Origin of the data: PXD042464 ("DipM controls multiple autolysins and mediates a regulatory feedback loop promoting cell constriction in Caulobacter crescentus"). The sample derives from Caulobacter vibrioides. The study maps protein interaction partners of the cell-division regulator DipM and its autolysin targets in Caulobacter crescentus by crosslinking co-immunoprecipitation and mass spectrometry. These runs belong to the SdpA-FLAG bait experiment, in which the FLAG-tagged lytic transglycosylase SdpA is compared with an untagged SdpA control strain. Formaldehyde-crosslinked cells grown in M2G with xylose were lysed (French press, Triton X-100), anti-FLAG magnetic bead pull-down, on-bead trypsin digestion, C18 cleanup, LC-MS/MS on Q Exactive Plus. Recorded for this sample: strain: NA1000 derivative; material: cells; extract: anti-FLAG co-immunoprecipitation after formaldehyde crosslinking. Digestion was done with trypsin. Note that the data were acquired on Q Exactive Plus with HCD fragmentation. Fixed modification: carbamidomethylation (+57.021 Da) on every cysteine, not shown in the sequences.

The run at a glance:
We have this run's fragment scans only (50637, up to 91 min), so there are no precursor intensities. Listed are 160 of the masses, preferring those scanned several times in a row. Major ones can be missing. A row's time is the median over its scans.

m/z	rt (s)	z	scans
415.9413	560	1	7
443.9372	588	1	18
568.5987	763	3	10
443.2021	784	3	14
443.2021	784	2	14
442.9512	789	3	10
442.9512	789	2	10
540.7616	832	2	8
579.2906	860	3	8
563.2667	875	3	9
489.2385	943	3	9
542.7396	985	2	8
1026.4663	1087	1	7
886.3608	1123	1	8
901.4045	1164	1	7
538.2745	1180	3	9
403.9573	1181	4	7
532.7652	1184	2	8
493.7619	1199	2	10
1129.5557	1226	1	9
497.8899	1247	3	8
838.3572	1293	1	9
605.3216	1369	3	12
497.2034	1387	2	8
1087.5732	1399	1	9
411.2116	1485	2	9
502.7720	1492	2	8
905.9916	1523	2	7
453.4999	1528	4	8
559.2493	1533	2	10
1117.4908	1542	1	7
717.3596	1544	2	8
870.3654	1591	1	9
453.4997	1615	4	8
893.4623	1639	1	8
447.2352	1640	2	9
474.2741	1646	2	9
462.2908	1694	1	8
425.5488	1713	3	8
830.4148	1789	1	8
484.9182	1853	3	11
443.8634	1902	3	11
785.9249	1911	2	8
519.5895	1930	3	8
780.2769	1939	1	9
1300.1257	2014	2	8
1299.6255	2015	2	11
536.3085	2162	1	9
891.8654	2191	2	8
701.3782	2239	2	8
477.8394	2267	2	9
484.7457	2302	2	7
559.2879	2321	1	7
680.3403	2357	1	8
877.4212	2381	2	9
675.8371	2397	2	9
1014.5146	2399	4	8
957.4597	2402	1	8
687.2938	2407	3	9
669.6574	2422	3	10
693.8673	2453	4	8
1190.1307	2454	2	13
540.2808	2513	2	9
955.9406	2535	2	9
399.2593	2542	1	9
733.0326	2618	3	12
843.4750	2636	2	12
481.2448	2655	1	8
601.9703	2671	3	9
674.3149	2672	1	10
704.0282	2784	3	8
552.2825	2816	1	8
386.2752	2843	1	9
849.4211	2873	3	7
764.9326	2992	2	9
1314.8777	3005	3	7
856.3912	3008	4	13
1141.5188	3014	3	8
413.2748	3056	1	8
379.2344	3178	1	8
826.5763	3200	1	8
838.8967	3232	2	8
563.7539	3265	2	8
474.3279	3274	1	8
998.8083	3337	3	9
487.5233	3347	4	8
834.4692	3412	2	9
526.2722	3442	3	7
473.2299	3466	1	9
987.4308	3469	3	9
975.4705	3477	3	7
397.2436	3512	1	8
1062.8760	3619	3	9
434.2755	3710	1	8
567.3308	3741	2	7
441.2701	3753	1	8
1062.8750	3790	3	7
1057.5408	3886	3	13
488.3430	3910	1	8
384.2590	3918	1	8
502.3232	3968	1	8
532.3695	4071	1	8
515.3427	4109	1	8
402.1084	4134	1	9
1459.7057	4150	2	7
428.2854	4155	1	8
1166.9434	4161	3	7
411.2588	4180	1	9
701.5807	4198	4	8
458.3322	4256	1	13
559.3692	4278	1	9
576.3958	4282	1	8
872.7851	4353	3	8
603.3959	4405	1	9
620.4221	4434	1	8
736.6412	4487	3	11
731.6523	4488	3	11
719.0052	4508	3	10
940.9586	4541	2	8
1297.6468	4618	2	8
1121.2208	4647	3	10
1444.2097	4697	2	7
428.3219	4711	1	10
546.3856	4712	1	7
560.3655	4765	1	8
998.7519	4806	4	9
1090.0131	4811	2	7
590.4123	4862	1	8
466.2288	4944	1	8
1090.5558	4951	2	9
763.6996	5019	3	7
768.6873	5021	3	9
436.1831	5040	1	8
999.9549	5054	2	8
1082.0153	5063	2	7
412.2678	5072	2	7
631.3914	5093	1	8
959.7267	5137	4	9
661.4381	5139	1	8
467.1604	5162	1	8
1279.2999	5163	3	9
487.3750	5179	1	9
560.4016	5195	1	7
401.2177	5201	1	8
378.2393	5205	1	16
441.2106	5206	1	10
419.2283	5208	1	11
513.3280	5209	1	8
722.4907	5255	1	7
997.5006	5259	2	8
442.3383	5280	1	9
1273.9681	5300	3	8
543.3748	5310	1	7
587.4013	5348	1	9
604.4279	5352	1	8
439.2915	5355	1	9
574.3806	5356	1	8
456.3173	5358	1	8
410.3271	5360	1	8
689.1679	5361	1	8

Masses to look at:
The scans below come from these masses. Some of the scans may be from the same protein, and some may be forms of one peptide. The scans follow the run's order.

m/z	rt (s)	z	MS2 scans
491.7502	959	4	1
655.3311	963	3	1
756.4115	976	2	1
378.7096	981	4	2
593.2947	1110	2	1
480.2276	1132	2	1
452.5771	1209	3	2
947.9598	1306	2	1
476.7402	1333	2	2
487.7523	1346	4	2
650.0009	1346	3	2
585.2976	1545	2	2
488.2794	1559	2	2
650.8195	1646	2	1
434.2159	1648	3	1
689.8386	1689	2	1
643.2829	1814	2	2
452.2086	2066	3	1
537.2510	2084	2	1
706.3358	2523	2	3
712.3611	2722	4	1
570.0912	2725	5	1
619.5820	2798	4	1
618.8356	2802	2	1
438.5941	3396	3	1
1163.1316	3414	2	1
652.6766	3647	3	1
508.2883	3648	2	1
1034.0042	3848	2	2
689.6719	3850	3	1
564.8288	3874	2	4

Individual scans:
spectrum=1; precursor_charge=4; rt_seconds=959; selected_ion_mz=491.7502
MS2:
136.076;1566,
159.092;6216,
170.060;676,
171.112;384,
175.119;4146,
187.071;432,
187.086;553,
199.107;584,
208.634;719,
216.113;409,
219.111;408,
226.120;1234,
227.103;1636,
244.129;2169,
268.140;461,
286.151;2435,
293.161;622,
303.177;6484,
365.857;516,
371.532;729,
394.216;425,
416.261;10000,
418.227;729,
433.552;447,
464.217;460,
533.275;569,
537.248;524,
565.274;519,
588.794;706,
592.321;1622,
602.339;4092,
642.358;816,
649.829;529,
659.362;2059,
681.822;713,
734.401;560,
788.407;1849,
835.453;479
Annotation: 159.09 W immonium, 171.11 int(PT-CO), 175.12 y1, 187.07 int(EG), 199.11 int(PT), 208.63 y3++, 226.12 b2-H2O, 227.10 b2-NH3, 244.13 b2, 286.15 y2-NH3, 293.16 y4-NH3++, 303.18 y2, 394.22 int(KQH), 416.26 y3, 418.23 b7++, 533.28 y9-CH4SO++, 565.27 y9++, 588.79 b10++, 592.32 int(PTKQH), 602.34 y4, 659.36 y5, 681.82 b12++, 788.41 y6, 835.45 b7
Candidate peptides:
1. KDPTKQHPPM(+15.99)EGWIQR (confidence 0.99)

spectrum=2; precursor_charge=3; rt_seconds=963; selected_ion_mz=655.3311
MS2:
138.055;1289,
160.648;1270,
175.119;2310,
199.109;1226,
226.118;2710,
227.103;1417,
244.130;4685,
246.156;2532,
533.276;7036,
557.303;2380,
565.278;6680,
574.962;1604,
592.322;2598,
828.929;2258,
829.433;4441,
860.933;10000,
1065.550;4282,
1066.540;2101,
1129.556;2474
Same neutral mass as scan 1, at another charge and at about the same time. Shared peaks include scan 1's b2, y1 and y9++.
Annotation: 175.12 y1, 199.11 int(PT), 226.12 b2-H2O, 227.10 b2-NH3, 244.13 b2, 533.28 y9-CH4SO++, 565.28 y9++, 592.32 int(PTKQH), 860.93 y14++, 1065.55 y9-CH4SO, 1129.56 y9
Candidate peptides:
1. KDPTKQHPPM(+15.99)EGWIQR (confidence 0.60)

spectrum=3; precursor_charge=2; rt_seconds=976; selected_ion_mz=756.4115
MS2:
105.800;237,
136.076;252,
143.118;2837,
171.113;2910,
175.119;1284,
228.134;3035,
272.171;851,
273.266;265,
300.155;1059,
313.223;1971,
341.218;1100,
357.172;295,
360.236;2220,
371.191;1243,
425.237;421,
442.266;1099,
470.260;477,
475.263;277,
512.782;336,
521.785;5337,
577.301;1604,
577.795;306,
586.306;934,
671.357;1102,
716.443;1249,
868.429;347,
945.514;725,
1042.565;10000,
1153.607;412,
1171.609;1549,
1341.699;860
Annotation: 143.12 a2, 171.11 b2, 175.12 y1, 228.13 b3, 300.16 int(GLE), 313.22 a4, 341.22 b4, 360.24 y3, 442.27 a5, 470.26 b5, 475.26 y4, 512.78 y10-H2O++, 521.79 y10++, 577.30 y11-H2O++, 577.80 y11-NH3++, 586.31 y11++, 671.36 y13++, 716.44 y6, 945.51 y9, 1042.57 y10, 1153.61 y11-H2O, 1171.61 y11, 1341.70 y13
Candidate peptides:
1. AVGLEPGGDLKDGKR (confidence 0.99)

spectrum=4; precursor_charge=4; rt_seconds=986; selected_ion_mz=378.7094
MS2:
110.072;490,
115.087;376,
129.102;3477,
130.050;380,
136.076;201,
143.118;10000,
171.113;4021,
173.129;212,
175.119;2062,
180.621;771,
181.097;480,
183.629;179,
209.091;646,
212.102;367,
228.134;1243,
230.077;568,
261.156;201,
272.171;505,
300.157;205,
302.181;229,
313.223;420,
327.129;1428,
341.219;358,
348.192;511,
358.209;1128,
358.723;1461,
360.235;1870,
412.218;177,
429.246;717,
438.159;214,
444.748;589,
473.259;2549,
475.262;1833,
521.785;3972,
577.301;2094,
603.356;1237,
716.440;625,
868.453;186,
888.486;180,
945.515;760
The same neutral mass as scan 3, at another charge and at about the same time. Recurring here: that scan's b3, b4, y1, y3, y4, y6, y9 and y10++.
Annotation: 143.12 a2, 171.11 b2, 175.12 y1, 180.62 y3++, 212.10 int(PGG), 228.13 b3, 230.08 int(GGD), 300.16 int(GLE), 302.18 y5++, 313.22 a4, 327.13 int(PGGD), 341.22 b4, 348.19 y10+++, 358.72 y6++, 360.24 y3, 429.25 int(KDGK), 444.75 y8++, 473.26 y9++, 475.26 y4, 521.79 y10++, 577.30 y11-H2O++, 603.36 y5, 716.44 y6, 888.49 y8, 945.52 y9
Candidate peptides:
1. AVGLEPGGDLKDGKR (confidence 0.99)

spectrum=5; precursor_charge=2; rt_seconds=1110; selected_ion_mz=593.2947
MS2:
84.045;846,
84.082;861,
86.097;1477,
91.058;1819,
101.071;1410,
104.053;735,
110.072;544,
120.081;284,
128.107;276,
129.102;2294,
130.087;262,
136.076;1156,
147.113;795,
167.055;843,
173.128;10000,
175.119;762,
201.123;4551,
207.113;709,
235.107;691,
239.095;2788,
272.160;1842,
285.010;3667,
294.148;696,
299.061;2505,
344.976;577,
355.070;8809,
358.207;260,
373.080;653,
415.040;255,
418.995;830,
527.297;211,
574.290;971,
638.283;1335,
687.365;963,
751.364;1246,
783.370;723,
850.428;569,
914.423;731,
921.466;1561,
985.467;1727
Annotation: 84.05 E-H2O immonium, 84.08 K-NH3 immonium, 86.10 L/I immonium, 101.07 Q immonium, 104.05 M immonium, 129.10 y1-H2O, 130.09 y1-NH3, 136.08 Y immonium, 147.11 y1, 173.13 a2, 201.12 b2, 207.11 int(AY-CO), 235.11 int(AY), 272.16 b3, 294.15 y2, 358.21 y3-CH4SO, 638.28 y5, 687.37 y6-CH4SO, 751.36 y6, 850.43 y7-CH4SO, 914.42 y7, 921.47 y8-CH4SO, 985.47 y8
Candidate peptides:
1. TVAYISEQM(+15.99)K (confidence 0.99)

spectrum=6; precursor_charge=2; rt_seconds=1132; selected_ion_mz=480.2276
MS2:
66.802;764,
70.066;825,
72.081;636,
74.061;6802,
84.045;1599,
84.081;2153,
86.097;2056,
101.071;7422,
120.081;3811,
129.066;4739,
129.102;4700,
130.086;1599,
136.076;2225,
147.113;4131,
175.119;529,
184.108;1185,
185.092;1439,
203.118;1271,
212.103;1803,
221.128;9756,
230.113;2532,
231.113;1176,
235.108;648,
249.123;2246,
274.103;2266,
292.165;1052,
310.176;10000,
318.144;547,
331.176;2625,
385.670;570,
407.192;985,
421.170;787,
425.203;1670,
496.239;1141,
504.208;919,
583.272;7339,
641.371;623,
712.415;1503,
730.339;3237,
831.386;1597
Annotation: 74.06 T immonium, 84.08 K-NH3 immonium, 101.07 a2, 120.08 F immonium, 129.07 b2, 129.10 y1-H2O, 130.09 y1-NH3, 136.08 Y immonium, 147.11 y1, 212.10 b3-H2O, 221.13 int(TF-CO), 230.11 b3, 231.11 int(TF-H2O), 235.11 int(FS), 249.12 int(TF), 274.10 int(SAD), 292.17 y2-H2O, 310.18 y2, 407.19 y3-H2O, 421.17 int(FSAD), 425.20 y3, 496.24 y4, 583.27 y5, 730.34 y6, 831.39 y7
Candidate peptides:
1. GATFSADYK (confidence 0.99)

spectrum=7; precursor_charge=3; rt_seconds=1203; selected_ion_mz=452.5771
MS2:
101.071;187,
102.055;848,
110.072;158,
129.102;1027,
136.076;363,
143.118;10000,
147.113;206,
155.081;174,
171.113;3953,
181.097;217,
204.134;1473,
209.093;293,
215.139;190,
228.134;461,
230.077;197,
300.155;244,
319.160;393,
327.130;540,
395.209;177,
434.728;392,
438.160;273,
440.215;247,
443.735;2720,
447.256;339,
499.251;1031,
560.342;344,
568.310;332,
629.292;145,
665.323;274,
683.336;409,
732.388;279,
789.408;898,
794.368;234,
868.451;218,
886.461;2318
Compared with scan 3, this peptide measures about 156.10 Da lighter. Shared peaks include that scan's b2 and b3. Shifted by that mass: that scan's y3 to 204.13 (y2 here), y4 to 319.16 (y3 here), y6 to 560.34 (y5 here), y9 to 789.41 (y8 here), y10 to 886.46 (y9 here).
Annotation: 102.06 E immonium, 129.10 y1-H2O, 143.12 a2, 147.11 y1, 155.08 int(PG), 171.11 b2, 204.13 y2, 228.13 b3, 230.08 int(GGD), 300.16 int(GLE), 319.16 y3, 327.13 int(PGGD), 395.21 y8++, 434.73 y9-H2O++, 440.22 int(PGGDL), 443.74 y9++, 447.26 y4, 499.25 y10-H2O++, 560.34 y5, 568.31 int(PGGDLK), 732.39 y7, 789.41 y8, 868.45 y9-H2O, 886.46 y9
Candidate peptides:
1. AVGLEPGGDLKDGK (confidence 0.99)

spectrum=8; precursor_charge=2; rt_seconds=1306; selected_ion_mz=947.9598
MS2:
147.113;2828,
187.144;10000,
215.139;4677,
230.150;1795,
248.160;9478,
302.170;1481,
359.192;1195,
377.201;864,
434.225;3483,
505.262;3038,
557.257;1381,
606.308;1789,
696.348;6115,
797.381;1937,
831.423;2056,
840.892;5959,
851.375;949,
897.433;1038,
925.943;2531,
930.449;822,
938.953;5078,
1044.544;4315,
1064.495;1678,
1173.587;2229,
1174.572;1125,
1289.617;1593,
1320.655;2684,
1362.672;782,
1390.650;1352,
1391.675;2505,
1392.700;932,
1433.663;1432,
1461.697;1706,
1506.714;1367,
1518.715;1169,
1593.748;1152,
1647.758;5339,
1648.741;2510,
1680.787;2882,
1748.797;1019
Annotation: 147.11 y1, 187.14 a2, 215.14 b2, 230.15 y2-H2O, 248.16 y2, 302.17 b3, 359.19 y3-H2O, 377.20 y3, 434.23 y4, 505.26 y5, 557.26 b6-H2O, 606.31 y6, 696.35 y14++, 797.38 y16++, 831.42 y9, 840.89 y17++, 851.38 b8, 897.43 y18++, 938.95 precursor-H2O++, 1044.54 y11, 1064.50 b10, 1173.59 y12, 1289.62 b13, 1320.66 y13, 1390.65 b14, 1391.68 y14, 1461.70 b15, 1506.71 y15, 1518.72 b16, 1593.75 y16, 1647.76 b17, 1680.79 y17, 1748.80 b18
Candidate peptides:
1. TLSSDAFEGRGPATAGETK (confidence 0.99)

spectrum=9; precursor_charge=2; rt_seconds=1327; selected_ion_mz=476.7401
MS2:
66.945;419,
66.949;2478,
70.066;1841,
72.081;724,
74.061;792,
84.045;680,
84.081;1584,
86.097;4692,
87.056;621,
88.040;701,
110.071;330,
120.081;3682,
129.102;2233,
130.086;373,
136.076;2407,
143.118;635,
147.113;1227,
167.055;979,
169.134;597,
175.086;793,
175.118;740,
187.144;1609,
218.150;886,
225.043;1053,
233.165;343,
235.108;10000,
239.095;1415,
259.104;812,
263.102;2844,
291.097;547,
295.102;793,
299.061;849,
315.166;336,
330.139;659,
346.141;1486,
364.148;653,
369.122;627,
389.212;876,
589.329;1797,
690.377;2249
Annotation: 74.06 T immonium, 84.08 K-NH3 immonium, 86.10 L/I immonium, 87.06 N immonium, 88.04 a1, 120.08 F immonium, 129.10 y1-H2O, 130.09 y1-NH3, 147.11 y1, 218.15 y2, 235.11 a2, 259.10 int(SGN), 263.10 b2, 315.17 y3-NH3, 330.14 int(SGNA), 346.14 b3-H2O, 364.15 b3, 389.21 y4, 589.33 y6, 690.38 y7
Candidate peptides:
1. DFTISGNAK (confidence 0.99)

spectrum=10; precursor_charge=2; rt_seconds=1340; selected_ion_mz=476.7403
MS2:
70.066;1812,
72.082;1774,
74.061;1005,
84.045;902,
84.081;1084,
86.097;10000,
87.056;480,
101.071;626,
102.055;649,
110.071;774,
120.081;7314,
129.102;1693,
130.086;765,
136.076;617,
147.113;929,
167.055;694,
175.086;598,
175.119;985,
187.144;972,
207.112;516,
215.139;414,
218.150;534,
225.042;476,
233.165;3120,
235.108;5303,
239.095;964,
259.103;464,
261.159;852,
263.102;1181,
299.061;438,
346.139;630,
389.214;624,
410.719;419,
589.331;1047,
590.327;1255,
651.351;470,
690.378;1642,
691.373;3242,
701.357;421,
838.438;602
The same precursor as scan 9 and at about the same time. Shared peaks include that scan's b2, y1, y2, y4, y6 and y7.
Annotation: 74.06 T immonium, 84.08 K-NH3 immonium, 86.10 L/I immonium, 87.06 N immonium, 120.08 F immonium, 129.10 y1-H2O, 130.09 y1-NH3, 147.11 y1, 187.14 int(TI-CO), 215.14 int(TI), 218.15 y2, 235.11 a2, 259.10 int(SGN), 263.10 b2, 346.14 b3-H2O, 389.21 y4, 589.33 y6, 690.38 y7
Candidate peptides:
1. DFTISGNAK (confidence 0.99)

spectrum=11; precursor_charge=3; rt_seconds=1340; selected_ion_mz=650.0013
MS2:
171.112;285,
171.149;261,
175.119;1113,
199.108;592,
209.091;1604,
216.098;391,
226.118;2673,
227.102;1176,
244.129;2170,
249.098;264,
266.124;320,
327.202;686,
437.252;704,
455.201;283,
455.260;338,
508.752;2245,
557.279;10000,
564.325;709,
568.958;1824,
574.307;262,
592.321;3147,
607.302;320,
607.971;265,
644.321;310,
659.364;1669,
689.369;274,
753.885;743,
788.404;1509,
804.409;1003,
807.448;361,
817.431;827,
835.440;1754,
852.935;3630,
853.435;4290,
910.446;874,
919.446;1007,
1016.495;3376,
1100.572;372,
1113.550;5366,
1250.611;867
Compared with scan 1, the neutral mass is about 15.99 Da lighter. The peaks in common include that scan's b2, b7, y1, y5 and y6. Shifted by that mass, divided by the ion's charge: that scan's y9++ to 557.28.
Annotation: 171.11 int(PT-CO), 175.12 y1, 199.11 int(PT), 226.12 b2-H2O, 227.10 b2-NH3, 244.13 b2, 266.12 int(QH), 327.20 int(PTK), 455.26 int(PTKQ), 508.75 y8++, 557.28 y9++, 568.96 y14+++, 592.32 int(PTKQH), 607.30 y15+++, 644.32 precursor-NH3+++, 659.36 y5, 689.37 int(PTKQHP), 753.89 y12++, 788.40 y6, 804.41 y13++, 807.45 a7, 817.43 b7-H2O, 835.44 b7, 852.94 y14++, 853.44 y14++ M+1, 910.45 y15++, 919.45 y7, 1016.50 y8, 1113.55 y9, 1250.61 y10
Candidate peptides:
1. KDPTKQHPPMEGWIQR (confidence 0.99)

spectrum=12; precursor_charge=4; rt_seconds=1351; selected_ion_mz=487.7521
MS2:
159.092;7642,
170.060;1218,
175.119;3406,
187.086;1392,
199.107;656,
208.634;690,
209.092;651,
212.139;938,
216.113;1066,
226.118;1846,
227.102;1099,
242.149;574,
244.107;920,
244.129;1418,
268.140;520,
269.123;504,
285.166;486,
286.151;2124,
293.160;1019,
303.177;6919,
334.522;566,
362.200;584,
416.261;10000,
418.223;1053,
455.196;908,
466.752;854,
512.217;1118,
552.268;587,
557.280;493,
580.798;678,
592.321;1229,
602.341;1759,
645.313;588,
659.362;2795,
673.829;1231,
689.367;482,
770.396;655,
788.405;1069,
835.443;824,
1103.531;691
Same neutral mass as scan 11, at another charge and at about the same time. Shared peaks include that scan's b2, b7, y1, y5, y6 and y9++.
Annotation: 159.09 W immonium, 175.12 y1, 199.11 int(PT), 208.63 y3++, 216.11 int(GW-CO), 226.12 b2-H2O, 227.10 b2-NH3, 242.15 int(IQ), 244.11 int(GW), 244.13 b2, 285.17 y2-H2O, 286.15 y2-NH3, 293.16 y4-NH3++, 303.18 y2, 416.26 y3, 418.22 b7++, 455.20 int(PPME), 466.75 b8++, 512.22 int(PPMEG), 557.28 y9++, 580.80 b10++, 592.32 int(PTKQH), 602.34 y4, 645.31 b11++, 659.36 y5, 673.83 b12++, 770.40 y6-H2O, 788.41 y6, 835.44 b7
Candidate peptides:
1. KDPTKQHPPMEGWIQR (confidence 0.99)

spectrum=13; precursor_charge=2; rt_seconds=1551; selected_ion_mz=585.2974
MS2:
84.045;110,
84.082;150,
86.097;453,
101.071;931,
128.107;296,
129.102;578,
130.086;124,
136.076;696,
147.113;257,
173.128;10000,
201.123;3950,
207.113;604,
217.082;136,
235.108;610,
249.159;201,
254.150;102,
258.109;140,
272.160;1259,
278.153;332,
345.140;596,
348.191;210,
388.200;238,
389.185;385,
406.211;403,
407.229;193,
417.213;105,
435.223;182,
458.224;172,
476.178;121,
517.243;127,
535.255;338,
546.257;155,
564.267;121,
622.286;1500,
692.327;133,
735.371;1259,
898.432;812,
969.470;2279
Against scan 5, the neutral mass is about 15.99 Da lighter. The peaks in common include scan 5's b2, b3 and y1. Shifted by that mass: scan 5's y2 to 278.15, y5 to 622.29, y6 to 735.37, y7 to 898.43, y8 to 969.47.
Annotation: 84.05 E-H2O immonium, 84.08 K-NH3 immonium, 86.10 L/I immonium, 101.07 Q immonium, 129.10 y1-H2O, 130.09 y1-NH3, 136.08 Y immonium, 147.11 y1, 173.13 a2, 201.12 b2, 207.11 int(AY-CO), 217.08 int(SE), 235.11 int(AY), 254.15 b3-H2O, 258.11 int(EQ), 272.16 b3, 278.15 y2, 345.14 int(SEQ), 348.19 int(AYI), 388.20 y3-H2O, 389.19 y3-NH3, 406.21 y3, 407.23 a4, 417.21 b4-H2O, 435.22 b4, 458.22 int(ISEQ), 476.18 int(SEQM), 517.24 y4-H2O, 535.26 y4, 622.29 y5, 735.37 y6, 898.43 y7, 969.47 y8
Candidate peptides:
1. TVAYISEQMK (confidence 0.99)

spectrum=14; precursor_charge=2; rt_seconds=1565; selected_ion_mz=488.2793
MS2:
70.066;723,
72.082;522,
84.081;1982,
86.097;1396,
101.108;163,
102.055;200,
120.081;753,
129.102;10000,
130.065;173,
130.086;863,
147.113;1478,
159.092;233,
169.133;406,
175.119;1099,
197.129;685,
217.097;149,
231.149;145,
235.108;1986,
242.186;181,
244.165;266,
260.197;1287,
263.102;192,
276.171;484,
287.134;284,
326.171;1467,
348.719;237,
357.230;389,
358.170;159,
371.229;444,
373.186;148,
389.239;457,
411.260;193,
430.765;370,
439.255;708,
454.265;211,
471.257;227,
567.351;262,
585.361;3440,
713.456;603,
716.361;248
Annotation: 70.07 P immonium, 72.08 V immonium, 84.08 K-NH3 immonium, 86.10 L/I immonium, 101.11 K immonium, 102.06 E immonium, 120.08 F immonium, 129.10 y1-H2O, 130.09 y1-NH3, 147.11 y1, 169.13 int(PV-CO), 197.13 int(PV), 235.11 a2, 242.19 y2-H2O, 260.20 y2, 263.10 b2, 276.17 int(FK), 326.17 int(PVE), 348.72 y6-NH3++, 357.23 y6++, 371.23 y3-H2O, 373.19 b3-H2O, 389.24 y3, 430.77 y7++, 439.26 int(PVEL), 454.27 int(KPVE), 567.35 y5-H2O, 585.36 y5, 713.46 y6, 716.36 b6
Candidate peptides:
1. DFKPVELK (confidence 0.99)

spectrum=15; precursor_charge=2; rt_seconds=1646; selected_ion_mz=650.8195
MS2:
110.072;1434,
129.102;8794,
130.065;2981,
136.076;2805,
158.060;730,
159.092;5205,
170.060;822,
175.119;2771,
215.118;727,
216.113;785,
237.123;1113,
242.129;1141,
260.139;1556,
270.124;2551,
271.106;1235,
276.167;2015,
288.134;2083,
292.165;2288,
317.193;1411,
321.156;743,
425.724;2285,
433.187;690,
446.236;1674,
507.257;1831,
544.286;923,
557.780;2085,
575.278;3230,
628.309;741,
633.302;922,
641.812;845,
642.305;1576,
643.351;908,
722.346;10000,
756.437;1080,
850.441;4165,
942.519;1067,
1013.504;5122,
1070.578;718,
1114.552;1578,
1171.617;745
Annotation: 136.08 Y immonium, 159.09 W immonium, 175.12 y1, 260.14 a2, 270.12 b2-H2O, 288.13 b2, 292.17 int(YK), 317.19 y3, 425.72 y7++, 433.19 b3-H2O, 446.24 y4, 507.26 y8++, 557.78 y9++, 575.28 y5, 641.81 precursor-H2O++, 642.31 precursor-NH3++, 722.35 y6, 850.44 y7, 1013.50 y8, 1114.55 y9
Candidate peptides:
1. WTYKFEEAAR (confidence 0.99)

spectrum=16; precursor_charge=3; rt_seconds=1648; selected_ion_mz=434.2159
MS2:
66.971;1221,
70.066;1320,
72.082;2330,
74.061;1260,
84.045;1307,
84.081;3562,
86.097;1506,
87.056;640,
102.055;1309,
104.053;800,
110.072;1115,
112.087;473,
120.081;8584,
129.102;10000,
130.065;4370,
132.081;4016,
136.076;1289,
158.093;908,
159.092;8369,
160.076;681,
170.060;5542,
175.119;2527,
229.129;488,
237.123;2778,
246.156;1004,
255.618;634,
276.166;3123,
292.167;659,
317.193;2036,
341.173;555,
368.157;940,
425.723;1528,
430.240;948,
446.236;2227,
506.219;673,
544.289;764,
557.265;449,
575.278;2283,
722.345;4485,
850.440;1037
The same neutral mass as scan 15, at another charge and at about the same time. Recurring here: scan 15's y1, y3, y4, y5, y6, y7 and y7++.
Annotation: 74.06 T immonium, 84.05 E-H2O immonium, 84.08 K-NH3 immonium, 102.06 E immonium, 112.09 R-NH3 immonium, 120.08 F immonium, 136.08 Y immonium, 158.09 y1-NH3, 159.09 W immonium, 175.12 y1, 229.13 y2-NH3, 246.16 y2, 292.17 int(YK), 317.19 y3, 425.72 y7++, 446.24 y4, 557.27 y5-H2O, 575.28 y5, 722.35 y6, 850.44 y7
Candidate peptides:
1. WTYKFEEAAR (confidence 0.99)

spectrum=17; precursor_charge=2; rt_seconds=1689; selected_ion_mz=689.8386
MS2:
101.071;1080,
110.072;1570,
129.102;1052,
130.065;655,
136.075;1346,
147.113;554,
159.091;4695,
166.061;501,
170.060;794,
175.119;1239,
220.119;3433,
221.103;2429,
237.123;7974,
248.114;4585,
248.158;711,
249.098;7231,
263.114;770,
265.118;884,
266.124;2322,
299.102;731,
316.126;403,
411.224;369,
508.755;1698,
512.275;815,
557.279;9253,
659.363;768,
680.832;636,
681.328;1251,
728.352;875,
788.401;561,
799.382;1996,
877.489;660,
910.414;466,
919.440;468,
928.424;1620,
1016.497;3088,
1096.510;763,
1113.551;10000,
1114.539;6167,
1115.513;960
Against scan 12, the neutral mass is about 569.32 Da lighter. Recurring here: scan 12's y1, y5, y6 and y9++. Moved by the same mass: scan 12's b7 to 266.12 (b2 here).
Annotation: 101.07 a1, 110.07 H immonium, 159.09 W immonium, 175.12 y1, 248.11 b2-H2O, 249.10 b2-NH3, 266.12 b2, 508.76 y8++, 557.28 y9++, 659.36 y5, 680.83 precursor-H2O++, 681.33 precursor-NH3++, 788.40 y6, 919.44 y7, 1016.50 y8, 1113.55 y9
Candidate peptides:
1. QHPPMEGWIQR (confidence 0.99)

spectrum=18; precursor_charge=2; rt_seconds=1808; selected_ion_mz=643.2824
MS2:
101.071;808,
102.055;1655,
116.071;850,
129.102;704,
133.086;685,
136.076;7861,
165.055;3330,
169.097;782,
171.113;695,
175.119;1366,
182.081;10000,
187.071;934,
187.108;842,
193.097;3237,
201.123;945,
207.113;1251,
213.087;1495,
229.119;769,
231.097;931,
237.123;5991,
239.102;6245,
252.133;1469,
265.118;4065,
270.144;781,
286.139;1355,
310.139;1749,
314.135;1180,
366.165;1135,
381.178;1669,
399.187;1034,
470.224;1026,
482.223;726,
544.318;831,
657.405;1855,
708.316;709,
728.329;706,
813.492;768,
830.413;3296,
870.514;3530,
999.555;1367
Annotation: 102.06 E immonium, 136.08 Y immonium, 169.10 int(PA), 182.08 y1, 213.09 int(PD), 231.10 int(TE), 237.12 a2, 239.10 y2, 252.13 int(PAT-H2O), 265.12 b2, 270.14 int(PAT), 310.14 y3, 314.14 int(TPD), 366.17 b3, 381.18 int(PDPA), 399.19 int(PATE), 470.22 int(PATEA), 482.22 int(PDPAT), 708.32 y7, 728.33 b7-H2O
Candidate peptides:
1. TYTPDPATEAGY (confidence 0.99)

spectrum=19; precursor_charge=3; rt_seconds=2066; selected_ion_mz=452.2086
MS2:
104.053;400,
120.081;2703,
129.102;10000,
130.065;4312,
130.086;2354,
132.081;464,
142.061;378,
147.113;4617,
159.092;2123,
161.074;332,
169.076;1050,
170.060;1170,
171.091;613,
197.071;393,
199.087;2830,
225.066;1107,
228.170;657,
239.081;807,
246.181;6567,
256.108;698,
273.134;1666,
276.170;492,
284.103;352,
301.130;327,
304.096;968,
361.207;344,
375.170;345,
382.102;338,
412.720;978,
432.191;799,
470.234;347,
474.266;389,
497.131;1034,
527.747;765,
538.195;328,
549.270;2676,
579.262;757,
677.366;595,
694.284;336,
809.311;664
Annotation: 104.05 M immonium, 120.08 F immonium, 129.10 y1-H2O, 130.09 y1-NH3, 147.11 y1, 159.09 W immonium, 228.17 y2-H2O, 246.18 y2, 273.13 a2, 276.17 int(FK), 284.10 b2-NH3, 301.13 b2, 304.10 int(GMD), 361.21 y3, 412.72 y7++, 432.19 b7++, 470.23 y8++, 527.75 y9++, 549.27 y5, 677.37 y6
Candidate peptides:
1. NWDDFKGMDVK (confidence 0.99)

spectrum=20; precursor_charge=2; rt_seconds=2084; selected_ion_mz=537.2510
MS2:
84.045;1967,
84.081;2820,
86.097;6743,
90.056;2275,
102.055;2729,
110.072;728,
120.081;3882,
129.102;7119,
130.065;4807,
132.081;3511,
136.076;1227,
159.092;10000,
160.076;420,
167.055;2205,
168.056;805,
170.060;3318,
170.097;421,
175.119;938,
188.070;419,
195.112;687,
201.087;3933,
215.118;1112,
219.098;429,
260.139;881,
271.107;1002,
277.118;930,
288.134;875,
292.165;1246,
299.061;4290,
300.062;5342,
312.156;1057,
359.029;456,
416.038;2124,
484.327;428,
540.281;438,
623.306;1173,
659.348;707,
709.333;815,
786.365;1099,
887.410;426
Against scan 15, the neutral mass is about 227.14 Da lighter. Shared peaks include that scan's b2. Moved by the same mass, divided by the ion's charge: that scan's y3 to 90.06 (y1 here), y4 to 219.10 (y2 here), y7 to 623.31 (y5 here), y7++ to 312.16 (y5++ here), y8 to 786.37 (y6 here).
Annotation: 84.05 E-H2O immonium, 84.08 K-NH3 immonium, 90.06 y1, 102.06 E immonium, 120.08 F immonium, 136.08 Y immonium, 159.09 W immonium, 201.09 y2-H2O, 219.10 y2, 260.14 a2, 288.13 b2, 312.16 y5++, 540.28 int(TYKF), 623.31 y5, 709.33 b5-NH3, 786.37 y6, 887.41 y7
Candidate peptides:
1. WTYKFEEA (confidence 0.99)

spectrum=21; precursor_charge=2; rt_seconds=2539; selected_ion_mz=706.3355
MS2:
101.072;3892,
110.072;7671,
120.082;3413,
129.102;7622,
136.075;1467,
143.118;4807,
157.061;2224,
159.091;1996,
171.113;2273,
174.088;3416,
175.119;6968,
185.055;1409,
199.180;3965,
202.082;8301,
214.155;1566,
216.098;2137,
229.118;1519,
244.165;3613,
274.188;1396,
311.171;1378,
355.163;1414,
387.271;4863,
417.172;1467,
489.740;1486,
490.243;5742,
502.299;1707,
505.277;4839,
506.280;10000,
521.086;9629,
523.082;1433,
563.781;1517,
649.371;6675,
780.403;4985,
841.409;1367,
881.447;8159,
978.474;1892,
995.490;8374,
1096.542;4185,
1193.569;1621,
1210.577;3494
Annotation: 120.08 F immonium, 174.09 a2, 175.12 y1, 185.06 b2-NH3, 202.08 b2, 216.10 int(NT), 229.12 int(DI), 274.19 y2, 387.27 y3, 417.17 b4, 489.74 y8-NH3++, 502.30 y4, 649.37 y5, 780.40 y6, 881.45 y7, 978.47 y8-NH3, 995.49 y8, 1096.54 y9, 1193.57 y10-NH3, 1210.58 y10
Candidate peptides:
1. NSNTNTMFDIVR (confidence 0.99)

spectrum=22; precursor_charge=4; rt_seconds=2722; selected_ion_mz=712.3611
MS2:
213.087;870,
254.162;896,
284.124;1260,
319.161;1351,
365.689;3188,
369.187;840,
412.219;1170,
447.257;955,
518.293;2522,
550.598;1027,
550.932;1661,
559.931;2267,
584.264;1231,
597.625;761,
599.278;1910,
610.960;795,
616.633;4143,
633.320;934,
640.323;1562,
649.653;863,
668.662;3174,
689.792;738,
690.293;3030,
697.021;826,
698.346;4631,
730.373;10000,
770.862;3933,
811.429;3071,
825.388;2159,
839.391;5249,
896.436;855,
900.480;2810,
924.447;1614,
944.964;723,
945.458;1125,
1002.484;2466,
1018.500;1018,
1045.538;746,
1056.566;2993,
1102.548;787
Annotation: 213.09 int(PD), 254.16 b2, 284.12 int(PDA), 319.16 y3, 365.69 y7++, 369.19 b3, 412.22 int(PDAK), 447.26 y4, 518.29 y5, 559.93 b14+++, 584.26 int(PDAKGD), 597.63 b15+++, 599.28 b5, 616.63 b16+++, 633.32 y6, 649.65 b17+++, 668.66 b18+++, 698.35 b6, 730.37 y7, 770.86 b13++, 811.43 b7, 839.39 b14++, 900.48 y9, 924.45 b16++, 944.96 y18++, 945.46 y18++ M+1, 1002.48 b18++, 1018.50 y19++, 1045.54 b9, 1056.57 y11, 1102.55 b10
Candidate peptides:
1. RPDETVIFSGHWDHLGVGLPDAKGDK (confidence 0.99)

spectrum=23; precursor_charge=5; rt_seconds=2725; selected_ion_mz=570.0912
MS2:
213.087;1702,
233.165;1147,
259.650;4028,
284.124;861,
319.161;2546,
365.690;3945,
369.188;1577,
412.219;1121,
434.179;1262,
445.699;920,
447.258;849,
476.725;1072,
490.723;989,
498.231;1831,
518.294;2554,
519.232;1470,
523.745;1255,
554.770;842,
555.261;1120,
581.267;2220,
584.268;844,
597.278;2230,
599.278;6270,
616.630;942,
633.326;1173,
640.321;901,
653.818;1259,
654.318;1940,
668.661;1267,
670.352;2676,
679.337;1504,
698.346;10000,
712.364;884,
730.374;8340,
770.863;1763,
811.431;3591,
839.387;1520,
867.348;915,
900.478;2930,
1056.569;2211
The same neutral mass as scan 22, at another charge and at about the same time. Shared peaks include scan 22's y3, y4, y5, y6, y7, y7++, y9 and y11.
Annotation: 213.09 int(PD), 259.65 y5++, 284.12 int(PDA), 319.16 y3, 365.69 y7++, 369.19 b3, 412.22 int(PDAK), 447.26 y4, 498.23 b4, 518.29 y5, 581.27 b5-H2O, 584.27 int(PDAKGD), 599.28 b5, 616.63 b16+++, 633.33 y6, 668.66 b18+++, 670.35 a6, 679.34 y19+++, 698.35 b6, 712.36 y7-H2O, 730.37 y7, 770.86 b13++, 811.43 b7, 839.39 b14++, 900.48 y9, 1056.57 y11
Candidate peptides:
1. RPDETVIFSGHWDHLGVGLPDAKGDK (confidence 0.99)

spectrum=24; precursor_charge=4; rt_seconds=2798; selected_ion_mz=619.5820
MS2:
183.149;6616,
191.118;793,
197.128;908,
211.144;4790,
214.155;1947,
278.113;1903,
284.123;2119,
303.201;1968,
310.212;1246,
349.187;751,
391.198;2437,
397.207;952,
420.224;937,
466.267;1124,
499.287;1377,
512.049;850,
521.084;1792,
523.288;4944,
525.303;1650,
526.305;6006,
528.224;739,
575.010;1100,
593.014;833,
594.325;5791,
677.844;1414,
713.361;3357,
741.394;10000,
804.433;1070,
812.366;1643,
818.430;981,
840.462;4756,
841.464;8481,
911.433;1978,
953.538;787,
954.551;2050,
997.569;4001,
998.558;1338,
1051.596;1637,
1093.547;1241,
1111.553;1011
Annotation: 183.15 int(PI-CO), 211.14 int(PI), 278.11 int(GYG), 284.12 int(DAP), 303.20 y3, 310.21 int(PIV), 397.21 int(DAPI), 466.27 y4, 523.29 y5, 528.22 b5, 594.33 y6, 677.84 b13++, 713.36 b14++, 741.39 y7, 812.37 b8, 818.43 b16++, 840.46 y8, 911.43 b9, 953.54 y9, 1093.55 b11-H2O, 1111.55 b11
Candidate peptides:
1. AAM(+15.99)THVNAVSIKDAPIVFAGYGVK (confidence 0.99)

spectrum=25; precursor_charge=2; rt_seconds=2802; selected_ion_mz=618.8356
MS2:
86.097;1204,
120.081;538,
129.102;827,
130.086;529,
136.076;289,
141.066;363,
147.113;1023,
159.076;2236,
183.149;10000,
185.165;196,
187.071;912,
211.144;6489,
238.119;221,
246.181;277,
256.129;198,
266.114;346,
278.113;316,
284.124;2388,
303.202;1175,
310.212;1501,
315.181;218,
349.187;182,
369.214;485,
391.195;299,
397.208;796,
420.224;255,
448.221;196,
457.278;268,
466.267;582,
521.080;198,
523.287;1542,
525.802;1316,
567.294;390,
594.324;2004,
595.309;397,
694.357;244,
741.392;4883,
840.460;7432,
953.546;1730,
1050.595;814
Compared with scan 24, the neutral mass is about 1238.64 Da lighter. Shared peaks include that scan's y3, y4, y5, y6, y7, y8 and y9.
Annotation: 86.10 L/I immonium, 120.08 F immonium, 129.10 y1-H2O, 130.09 y1-NH3, 136.08 Y immonium, 147.11 y1, 159.08 a2, 183.15 int(PI-CO), 187.07 b2, 211.14 int(PI), 246.18 y2, 256.13 a3, 266.11 b3-H2O, 278.11 int(GYG), 284.12 b3, 303.20 y3, 310.21 int(PIV), 369.21 a4, 397.21 b4, 457.28 int(PIVF), 466.27 y4, 523.29 y5, 525.80 y10++, 594.32 y6, 741.39 y7, 840.46 y8, 953.55 y9, 1050.60 y10
Candidate peptides:
1. DAPIVFAGYGVK (confidence 0.99)

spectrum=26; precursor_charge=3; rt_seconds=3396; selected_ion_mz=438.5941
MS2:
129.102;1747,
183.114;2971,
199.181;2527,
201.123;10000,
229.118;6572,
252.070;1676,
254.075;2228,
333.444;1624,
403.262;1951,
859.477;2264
Annotation: 129.10 y1-H2O, 201.12 a2, 229.12 b2, 403.26 y4, 859.48 y8
Candidate peptides:
1. LDLLDDLIAKGK (confidence 0.90)

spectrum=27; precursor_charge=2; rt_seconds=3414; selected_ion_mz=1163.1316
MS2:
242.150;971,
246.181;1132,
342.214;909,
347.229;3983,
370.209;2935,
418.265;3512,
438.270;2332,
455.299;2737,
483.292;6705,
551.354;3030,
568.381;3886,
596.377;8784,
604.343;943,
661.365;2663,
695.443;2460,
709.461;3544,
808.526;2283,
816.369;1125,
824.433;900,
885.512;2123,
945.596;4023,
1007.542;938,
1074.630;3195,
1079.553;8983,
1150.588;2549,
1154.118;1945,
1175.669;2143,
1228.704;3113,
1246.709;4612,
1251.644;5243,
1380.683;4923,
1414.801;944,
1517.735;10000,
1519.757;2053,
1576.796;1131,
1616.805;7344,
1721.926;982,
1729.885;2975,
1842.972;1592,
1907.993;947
Annotation: 242.15 b3, 246.18 y2, 342.21 a5, 347.23 y3, 370.21 b5, 418.27 y4, 455.30 a6, 483.29 b6, 568.38 a7, 596.38 b7, 604.34 y5, 661.37 y6, 709.46 b8, 808.53 b9, 824.43 y7, 945.60 b10, 1074.63 b11, 1079.55 y10, 1150.59 y11, 1154.12 precursor-H2O++, 1175.67 b12, 1228.70 b13-H2O, 1246.71 b13, 1251.64 y12, 1380.68 y13, 1414.80 b15, 1517.74 y14, 1616.81 y15, 1721.93 b18, 1729.89 y16, 1842.97 y17, 1907.99 b19
Candidate peptides:
1. LGAAGLLIVHETAPASYGWATVK (confidence 0.99)

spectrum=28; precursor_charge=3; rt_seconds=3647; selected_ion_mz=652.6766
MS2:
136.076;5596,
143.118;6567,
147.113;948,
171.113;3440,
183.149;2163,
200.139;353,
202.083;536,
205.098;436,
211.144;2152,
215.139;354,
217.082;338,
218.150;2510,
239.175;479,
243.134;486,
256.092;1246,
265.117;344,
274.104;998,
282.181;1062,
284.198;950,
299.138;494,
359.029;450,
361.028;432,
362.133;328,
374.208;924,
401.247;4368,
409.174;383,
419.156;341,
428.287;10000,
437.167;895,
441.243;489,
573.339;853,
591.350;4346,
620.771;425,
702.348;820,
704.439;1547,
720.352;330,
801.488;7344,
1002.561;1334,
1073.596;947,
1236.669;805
Annotation: 136.08 Y immonium, 143.12 a2, 147.11 y1, 171.11 b2, 183.15 int(PL-CO), 200.14 y2-H2O, 202.08 int(SN), 211.14 int(PL), 217.08 int(SE), 218.15 y2, 256.09 int(GSE-H2O), 274.10 int(GSE), 282.18 int(PLA), 284.20 b3, 374.21 int(PLY), 401.25 y7++, 428.29 y4, 437.17 int(GSEY), 591.35 y5, 702.35 b7-H2O, 704.44 y6, 720.35 b7, 801.49 y7, 1002.56 y9, 1073.60 y10, 1236.67 y11
Candidate peptides:
1. GLLGSEYYASNPLYPLAK (confidence 0.99)

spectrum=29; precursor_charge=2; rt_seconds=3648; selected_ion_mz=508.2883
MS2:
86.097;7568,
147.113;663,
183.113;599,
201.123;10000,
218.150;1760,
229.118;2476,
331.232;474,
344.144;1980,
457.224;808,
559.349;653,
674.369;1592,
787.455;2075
Annotation: 86.10 L/I immonium, 147.11 y1, 201.12 a2, 218.15 y2, 229.12 b2, 331.23 y3, 344.14 int(LDD), 457.22 b4, 559.35 y5, 674.37 y6, 787.46 y7
Candidate peptides:
1. DLLDDLIAK (confidence 0.99)

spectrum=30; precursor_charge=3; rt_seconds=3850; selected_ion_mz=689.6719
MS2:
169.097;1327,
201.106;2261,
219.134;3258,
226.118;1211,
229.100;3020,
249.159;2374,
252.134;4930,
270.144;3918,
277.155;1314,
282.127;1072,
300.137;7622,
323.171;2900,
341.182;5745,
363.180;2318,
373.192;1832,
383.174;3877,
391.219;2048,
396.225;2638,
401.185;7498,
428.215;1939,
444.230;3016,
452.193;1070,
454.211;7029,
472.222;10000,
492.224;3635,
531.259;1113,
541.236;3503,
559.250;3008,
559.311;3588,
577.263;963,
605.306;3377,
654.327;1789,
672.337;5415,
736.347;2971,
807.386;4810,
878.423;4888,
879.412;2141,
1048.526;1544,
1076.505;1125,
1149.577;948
Annotation: 249.16 a2, 277.16 b2, 363.18 y3, 373.19 b3-H2O, 492.22 y4, 605.31 y5, 736.35 y6, 807.39 y7, 878.42 y8, 1048.53 y10, 1076.51 b11, 1149.58 y11
Candidate peptides:
1. IYNGAVDNATGIAAMLEMGR (confidence 0.99)

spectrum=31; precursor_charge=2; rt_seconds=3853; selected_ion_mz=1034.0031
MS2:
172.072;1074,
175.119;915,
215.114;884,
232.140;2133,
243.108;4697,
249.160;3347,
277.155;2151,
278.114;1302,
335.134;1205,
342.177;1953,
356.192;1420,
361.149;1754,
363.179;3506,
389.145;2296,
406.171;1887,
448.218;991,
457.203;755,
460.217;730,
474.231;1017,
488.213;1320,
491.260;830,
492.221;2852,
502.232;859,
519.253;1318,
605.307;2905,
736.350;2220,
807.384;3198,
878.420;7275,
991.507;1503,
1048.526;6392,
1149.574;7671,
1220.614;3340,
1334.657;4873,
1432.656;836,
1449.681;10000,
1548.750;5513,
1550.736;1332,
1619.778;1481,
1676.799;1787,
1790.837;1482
The same neutral mass as scan 30, in a different charge state and at about the same time. Shared peaks include scan 30's y3, y4, y5, y6, y7, y8, y10 and y11.
Annotation: 172.07 int(NG), 175.12 y1, 215.11 y2-NH3, 232.14 y2, 243.11 int(NGA), 249.16 a2, 277.16 b2, 278.11 int(YN), 335.13 int(YNG), 342.18 int(NGAV), 363.18 y3, 406.17 int(YNGA), 448.22 b4, 491.26 a5, 492.22 y4, 502.23 b5-NH3, 519.25 b5, 605.31 y5, 736.35 y6, 807.38 y7, 878.42 y8, 991.51 y9, 1048.53 y10, 1149.57 y11, 1220.61 y12, 1334.66 y13, 1432.66 y14-NH3, 1449.68 y14, 1548.75 y15, 1619.78 y16, 1676.80 y17, 1790.84 y18
Candidate peptides:
1. IYNGAVDNATGIAAMLEMGR (confidence 0.99)

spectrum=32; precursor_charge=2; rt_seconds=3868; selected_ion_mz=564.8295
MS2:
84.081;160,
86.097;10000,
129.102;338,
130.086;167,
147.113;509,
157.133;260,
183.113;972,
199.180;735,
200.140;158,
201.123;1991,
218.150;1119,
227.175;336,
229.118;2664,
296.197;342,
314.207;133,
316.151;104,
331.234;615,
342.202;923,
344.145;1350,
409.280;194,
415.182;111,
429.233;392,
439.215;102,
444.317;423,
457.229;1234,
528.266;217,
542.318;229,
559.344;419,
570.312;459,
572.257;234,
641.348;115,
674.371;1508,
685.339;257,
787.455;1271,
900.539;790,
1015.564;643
Relative to scan 29, this peptide measures about 113.08 Da heavier. The peaks in common include that scan's y1, y2, y3, y5, y6 and y7. Shifted by that mass: that scan's b2 to 342.20 (b3 here), b4 to 570.31 (b5 here).
Annotation: 84.08 K-NH3 immonium, 86.10 L/I immonium, 129.10 y1-H2O, 130.09 y1-NH3, 147.11 y1, 199.18 int(LL-CO), 200.14 y2-H2O, 201.12 a2, 218.15 y2, 227.18 int(LL), 229.12 b2, 314.21 a3, 331.23 y3, 342.20 b3, 344.15 int(LDD), 444.32 y4, 457.23 int(DLLD), 542.32 y5-NH3, 559.34 y5, 570.31 b5, 674.37 y6, 685.34 b6, 787.46 y7, 900.54 y8, 1015.56 y9
Candidate peptides:
1. LDLLDDLIAK (confidence 0.99)

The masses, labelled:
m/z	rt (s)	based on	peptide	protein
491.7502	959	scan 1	KDPTKQHPPM(+15.99)EGWIQR	M28-family zinc peptidase (A0A0H3CE84)
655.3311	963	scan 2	KDPTKQHPPM(+15.99)EGWIQR (uncertain)	M28-family zinc peptidase (A0A0H3CE84), if the peptide is right
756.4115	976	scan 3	AVGLEPGGDLKDGKR	M28-family zinc peptidase (A0A0H3CE84)
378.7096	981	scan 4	AVGLEPGGDLKDGKR	M28-family zinc peptidase (A0A0H3CE84)
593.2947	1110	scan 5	TVAYISEQM(+15.99)K	M28-family zinc peptidase (A0A0H3CE84)
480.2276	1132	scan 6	GATFSADYK	M28-family zinc peptidase (A0A0H3CE84)
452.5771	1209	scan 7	AVGLEPGGDLKDGK	M28-family zinc peptidase (A0A0H3CE84)
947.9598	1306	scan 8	TLSSDAFEGRGPATAGETK	M28-family zinc peptidase (A0A0H3CE84)
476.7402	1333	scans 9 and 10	DFTISGNAK	M28-family zinc peptidase (A0A0H3CE84)
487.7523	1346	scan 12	KDPTKQHPPMEGWIQR	M28-family zinc peptidase (A0A0H3CE84)
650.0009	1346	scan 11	KDPTKQHPPMEGWIQR	M28-family zinc peptidase (A0A0H3CE84)
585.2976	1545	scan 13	TVAYISEQMK	M28-family zinc peptidase (A0A0H3CE84)
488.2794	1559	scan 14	DFKPVELK	M28-family zinc peptidase (A0A0H3CE84)
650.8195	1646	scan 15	WTYKFEEAAR	M28-family zinc peptidase (A0A0H3CE84)
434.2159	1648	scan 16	WTYKFEEAAR	M28-family zinc peptidase (A0A0H3CE84)
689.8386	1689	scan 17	QHPPMEGWIQR	M28-family zinc peptidase (A0A0H3CE84)
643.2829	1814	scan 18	TYTPDPATEAGY	M28-family zinc peptidase (A0A0H3CE84)
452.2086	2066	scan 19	NWDDFKGMDVK	M28-family zinc peptidase (A0A0H3CE84)
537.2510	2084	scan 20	WTYKFEEA	M28-family zinc peptidase (A0A0H3CE84)
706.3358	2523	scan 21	NSNTNTMFDIVR	M28-family zinc peptidase (A0A0H3CE84)
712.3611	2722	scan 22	RPDETVIFSGHWDHLGVGLPDAKGDK	M28-family zinc peptidase (A0A0H3CE84)
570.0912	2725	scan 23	RPDETVIFSGHWDHLGVGLPDAKGDK	M28-family zinc peptidase (A0A0H3CE84)
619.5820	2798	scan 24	AAM(+15.99)THVNAVSIKDAPIVFAGYGVK	M28-family zinc peptidase (A0A0H3CE84)
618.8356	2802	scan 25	DAPIVFAGYGVK	M28-family zinc peptidase (A0A0H3CE84)
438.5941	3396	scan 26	LDLLDDLIAKGK	M28-family zinc peptidase (A0A0H3CE84)
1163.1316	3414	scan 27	LGAAGLLIVHETAPASYGWATVK	M28-family zinc peptidase (A0A0H3CE84)
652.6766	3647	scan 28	GLLGSEYYASNPLYPLAK	M28-family zinc peptidase (A0A0H3CE84)
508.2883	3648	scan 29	DLLDDLIAK	M28-family zinc peptidase (A0A0H3CE84)
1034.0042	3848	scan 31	IYNGAVDNATGIAAMLEMGR	M28-family zinc peptidase (A0A0H3CE84)
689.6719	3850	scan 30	IYNGAVDNATGIAAMLEMGR	M28-family zinc peptidase (A0A0H3CE84)
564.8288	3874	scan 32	LDLLDDLIAK	M28-family zinc peptidase (A0A0H3CE84)

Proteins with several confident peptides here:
- Scans 1, 3, 4, 5, 6, 7, 8, 9, 10, 11, 12, 13, 14, 15, 16, 17, 18, 19, 20, 21, 22, 23, 24, 25, 26, 27, 28, 29, 30, 31 and 32: 23 peptides of M28-family zinc peptidase (CCNA_03205, A0A0H3CE84). These scans cover residues 36-79, 119-142, 147-157, 188-248, 273-289, 309-354, 377-394, 412-432 and 437-448 of its 550 residues. Scan 2 may belong here too.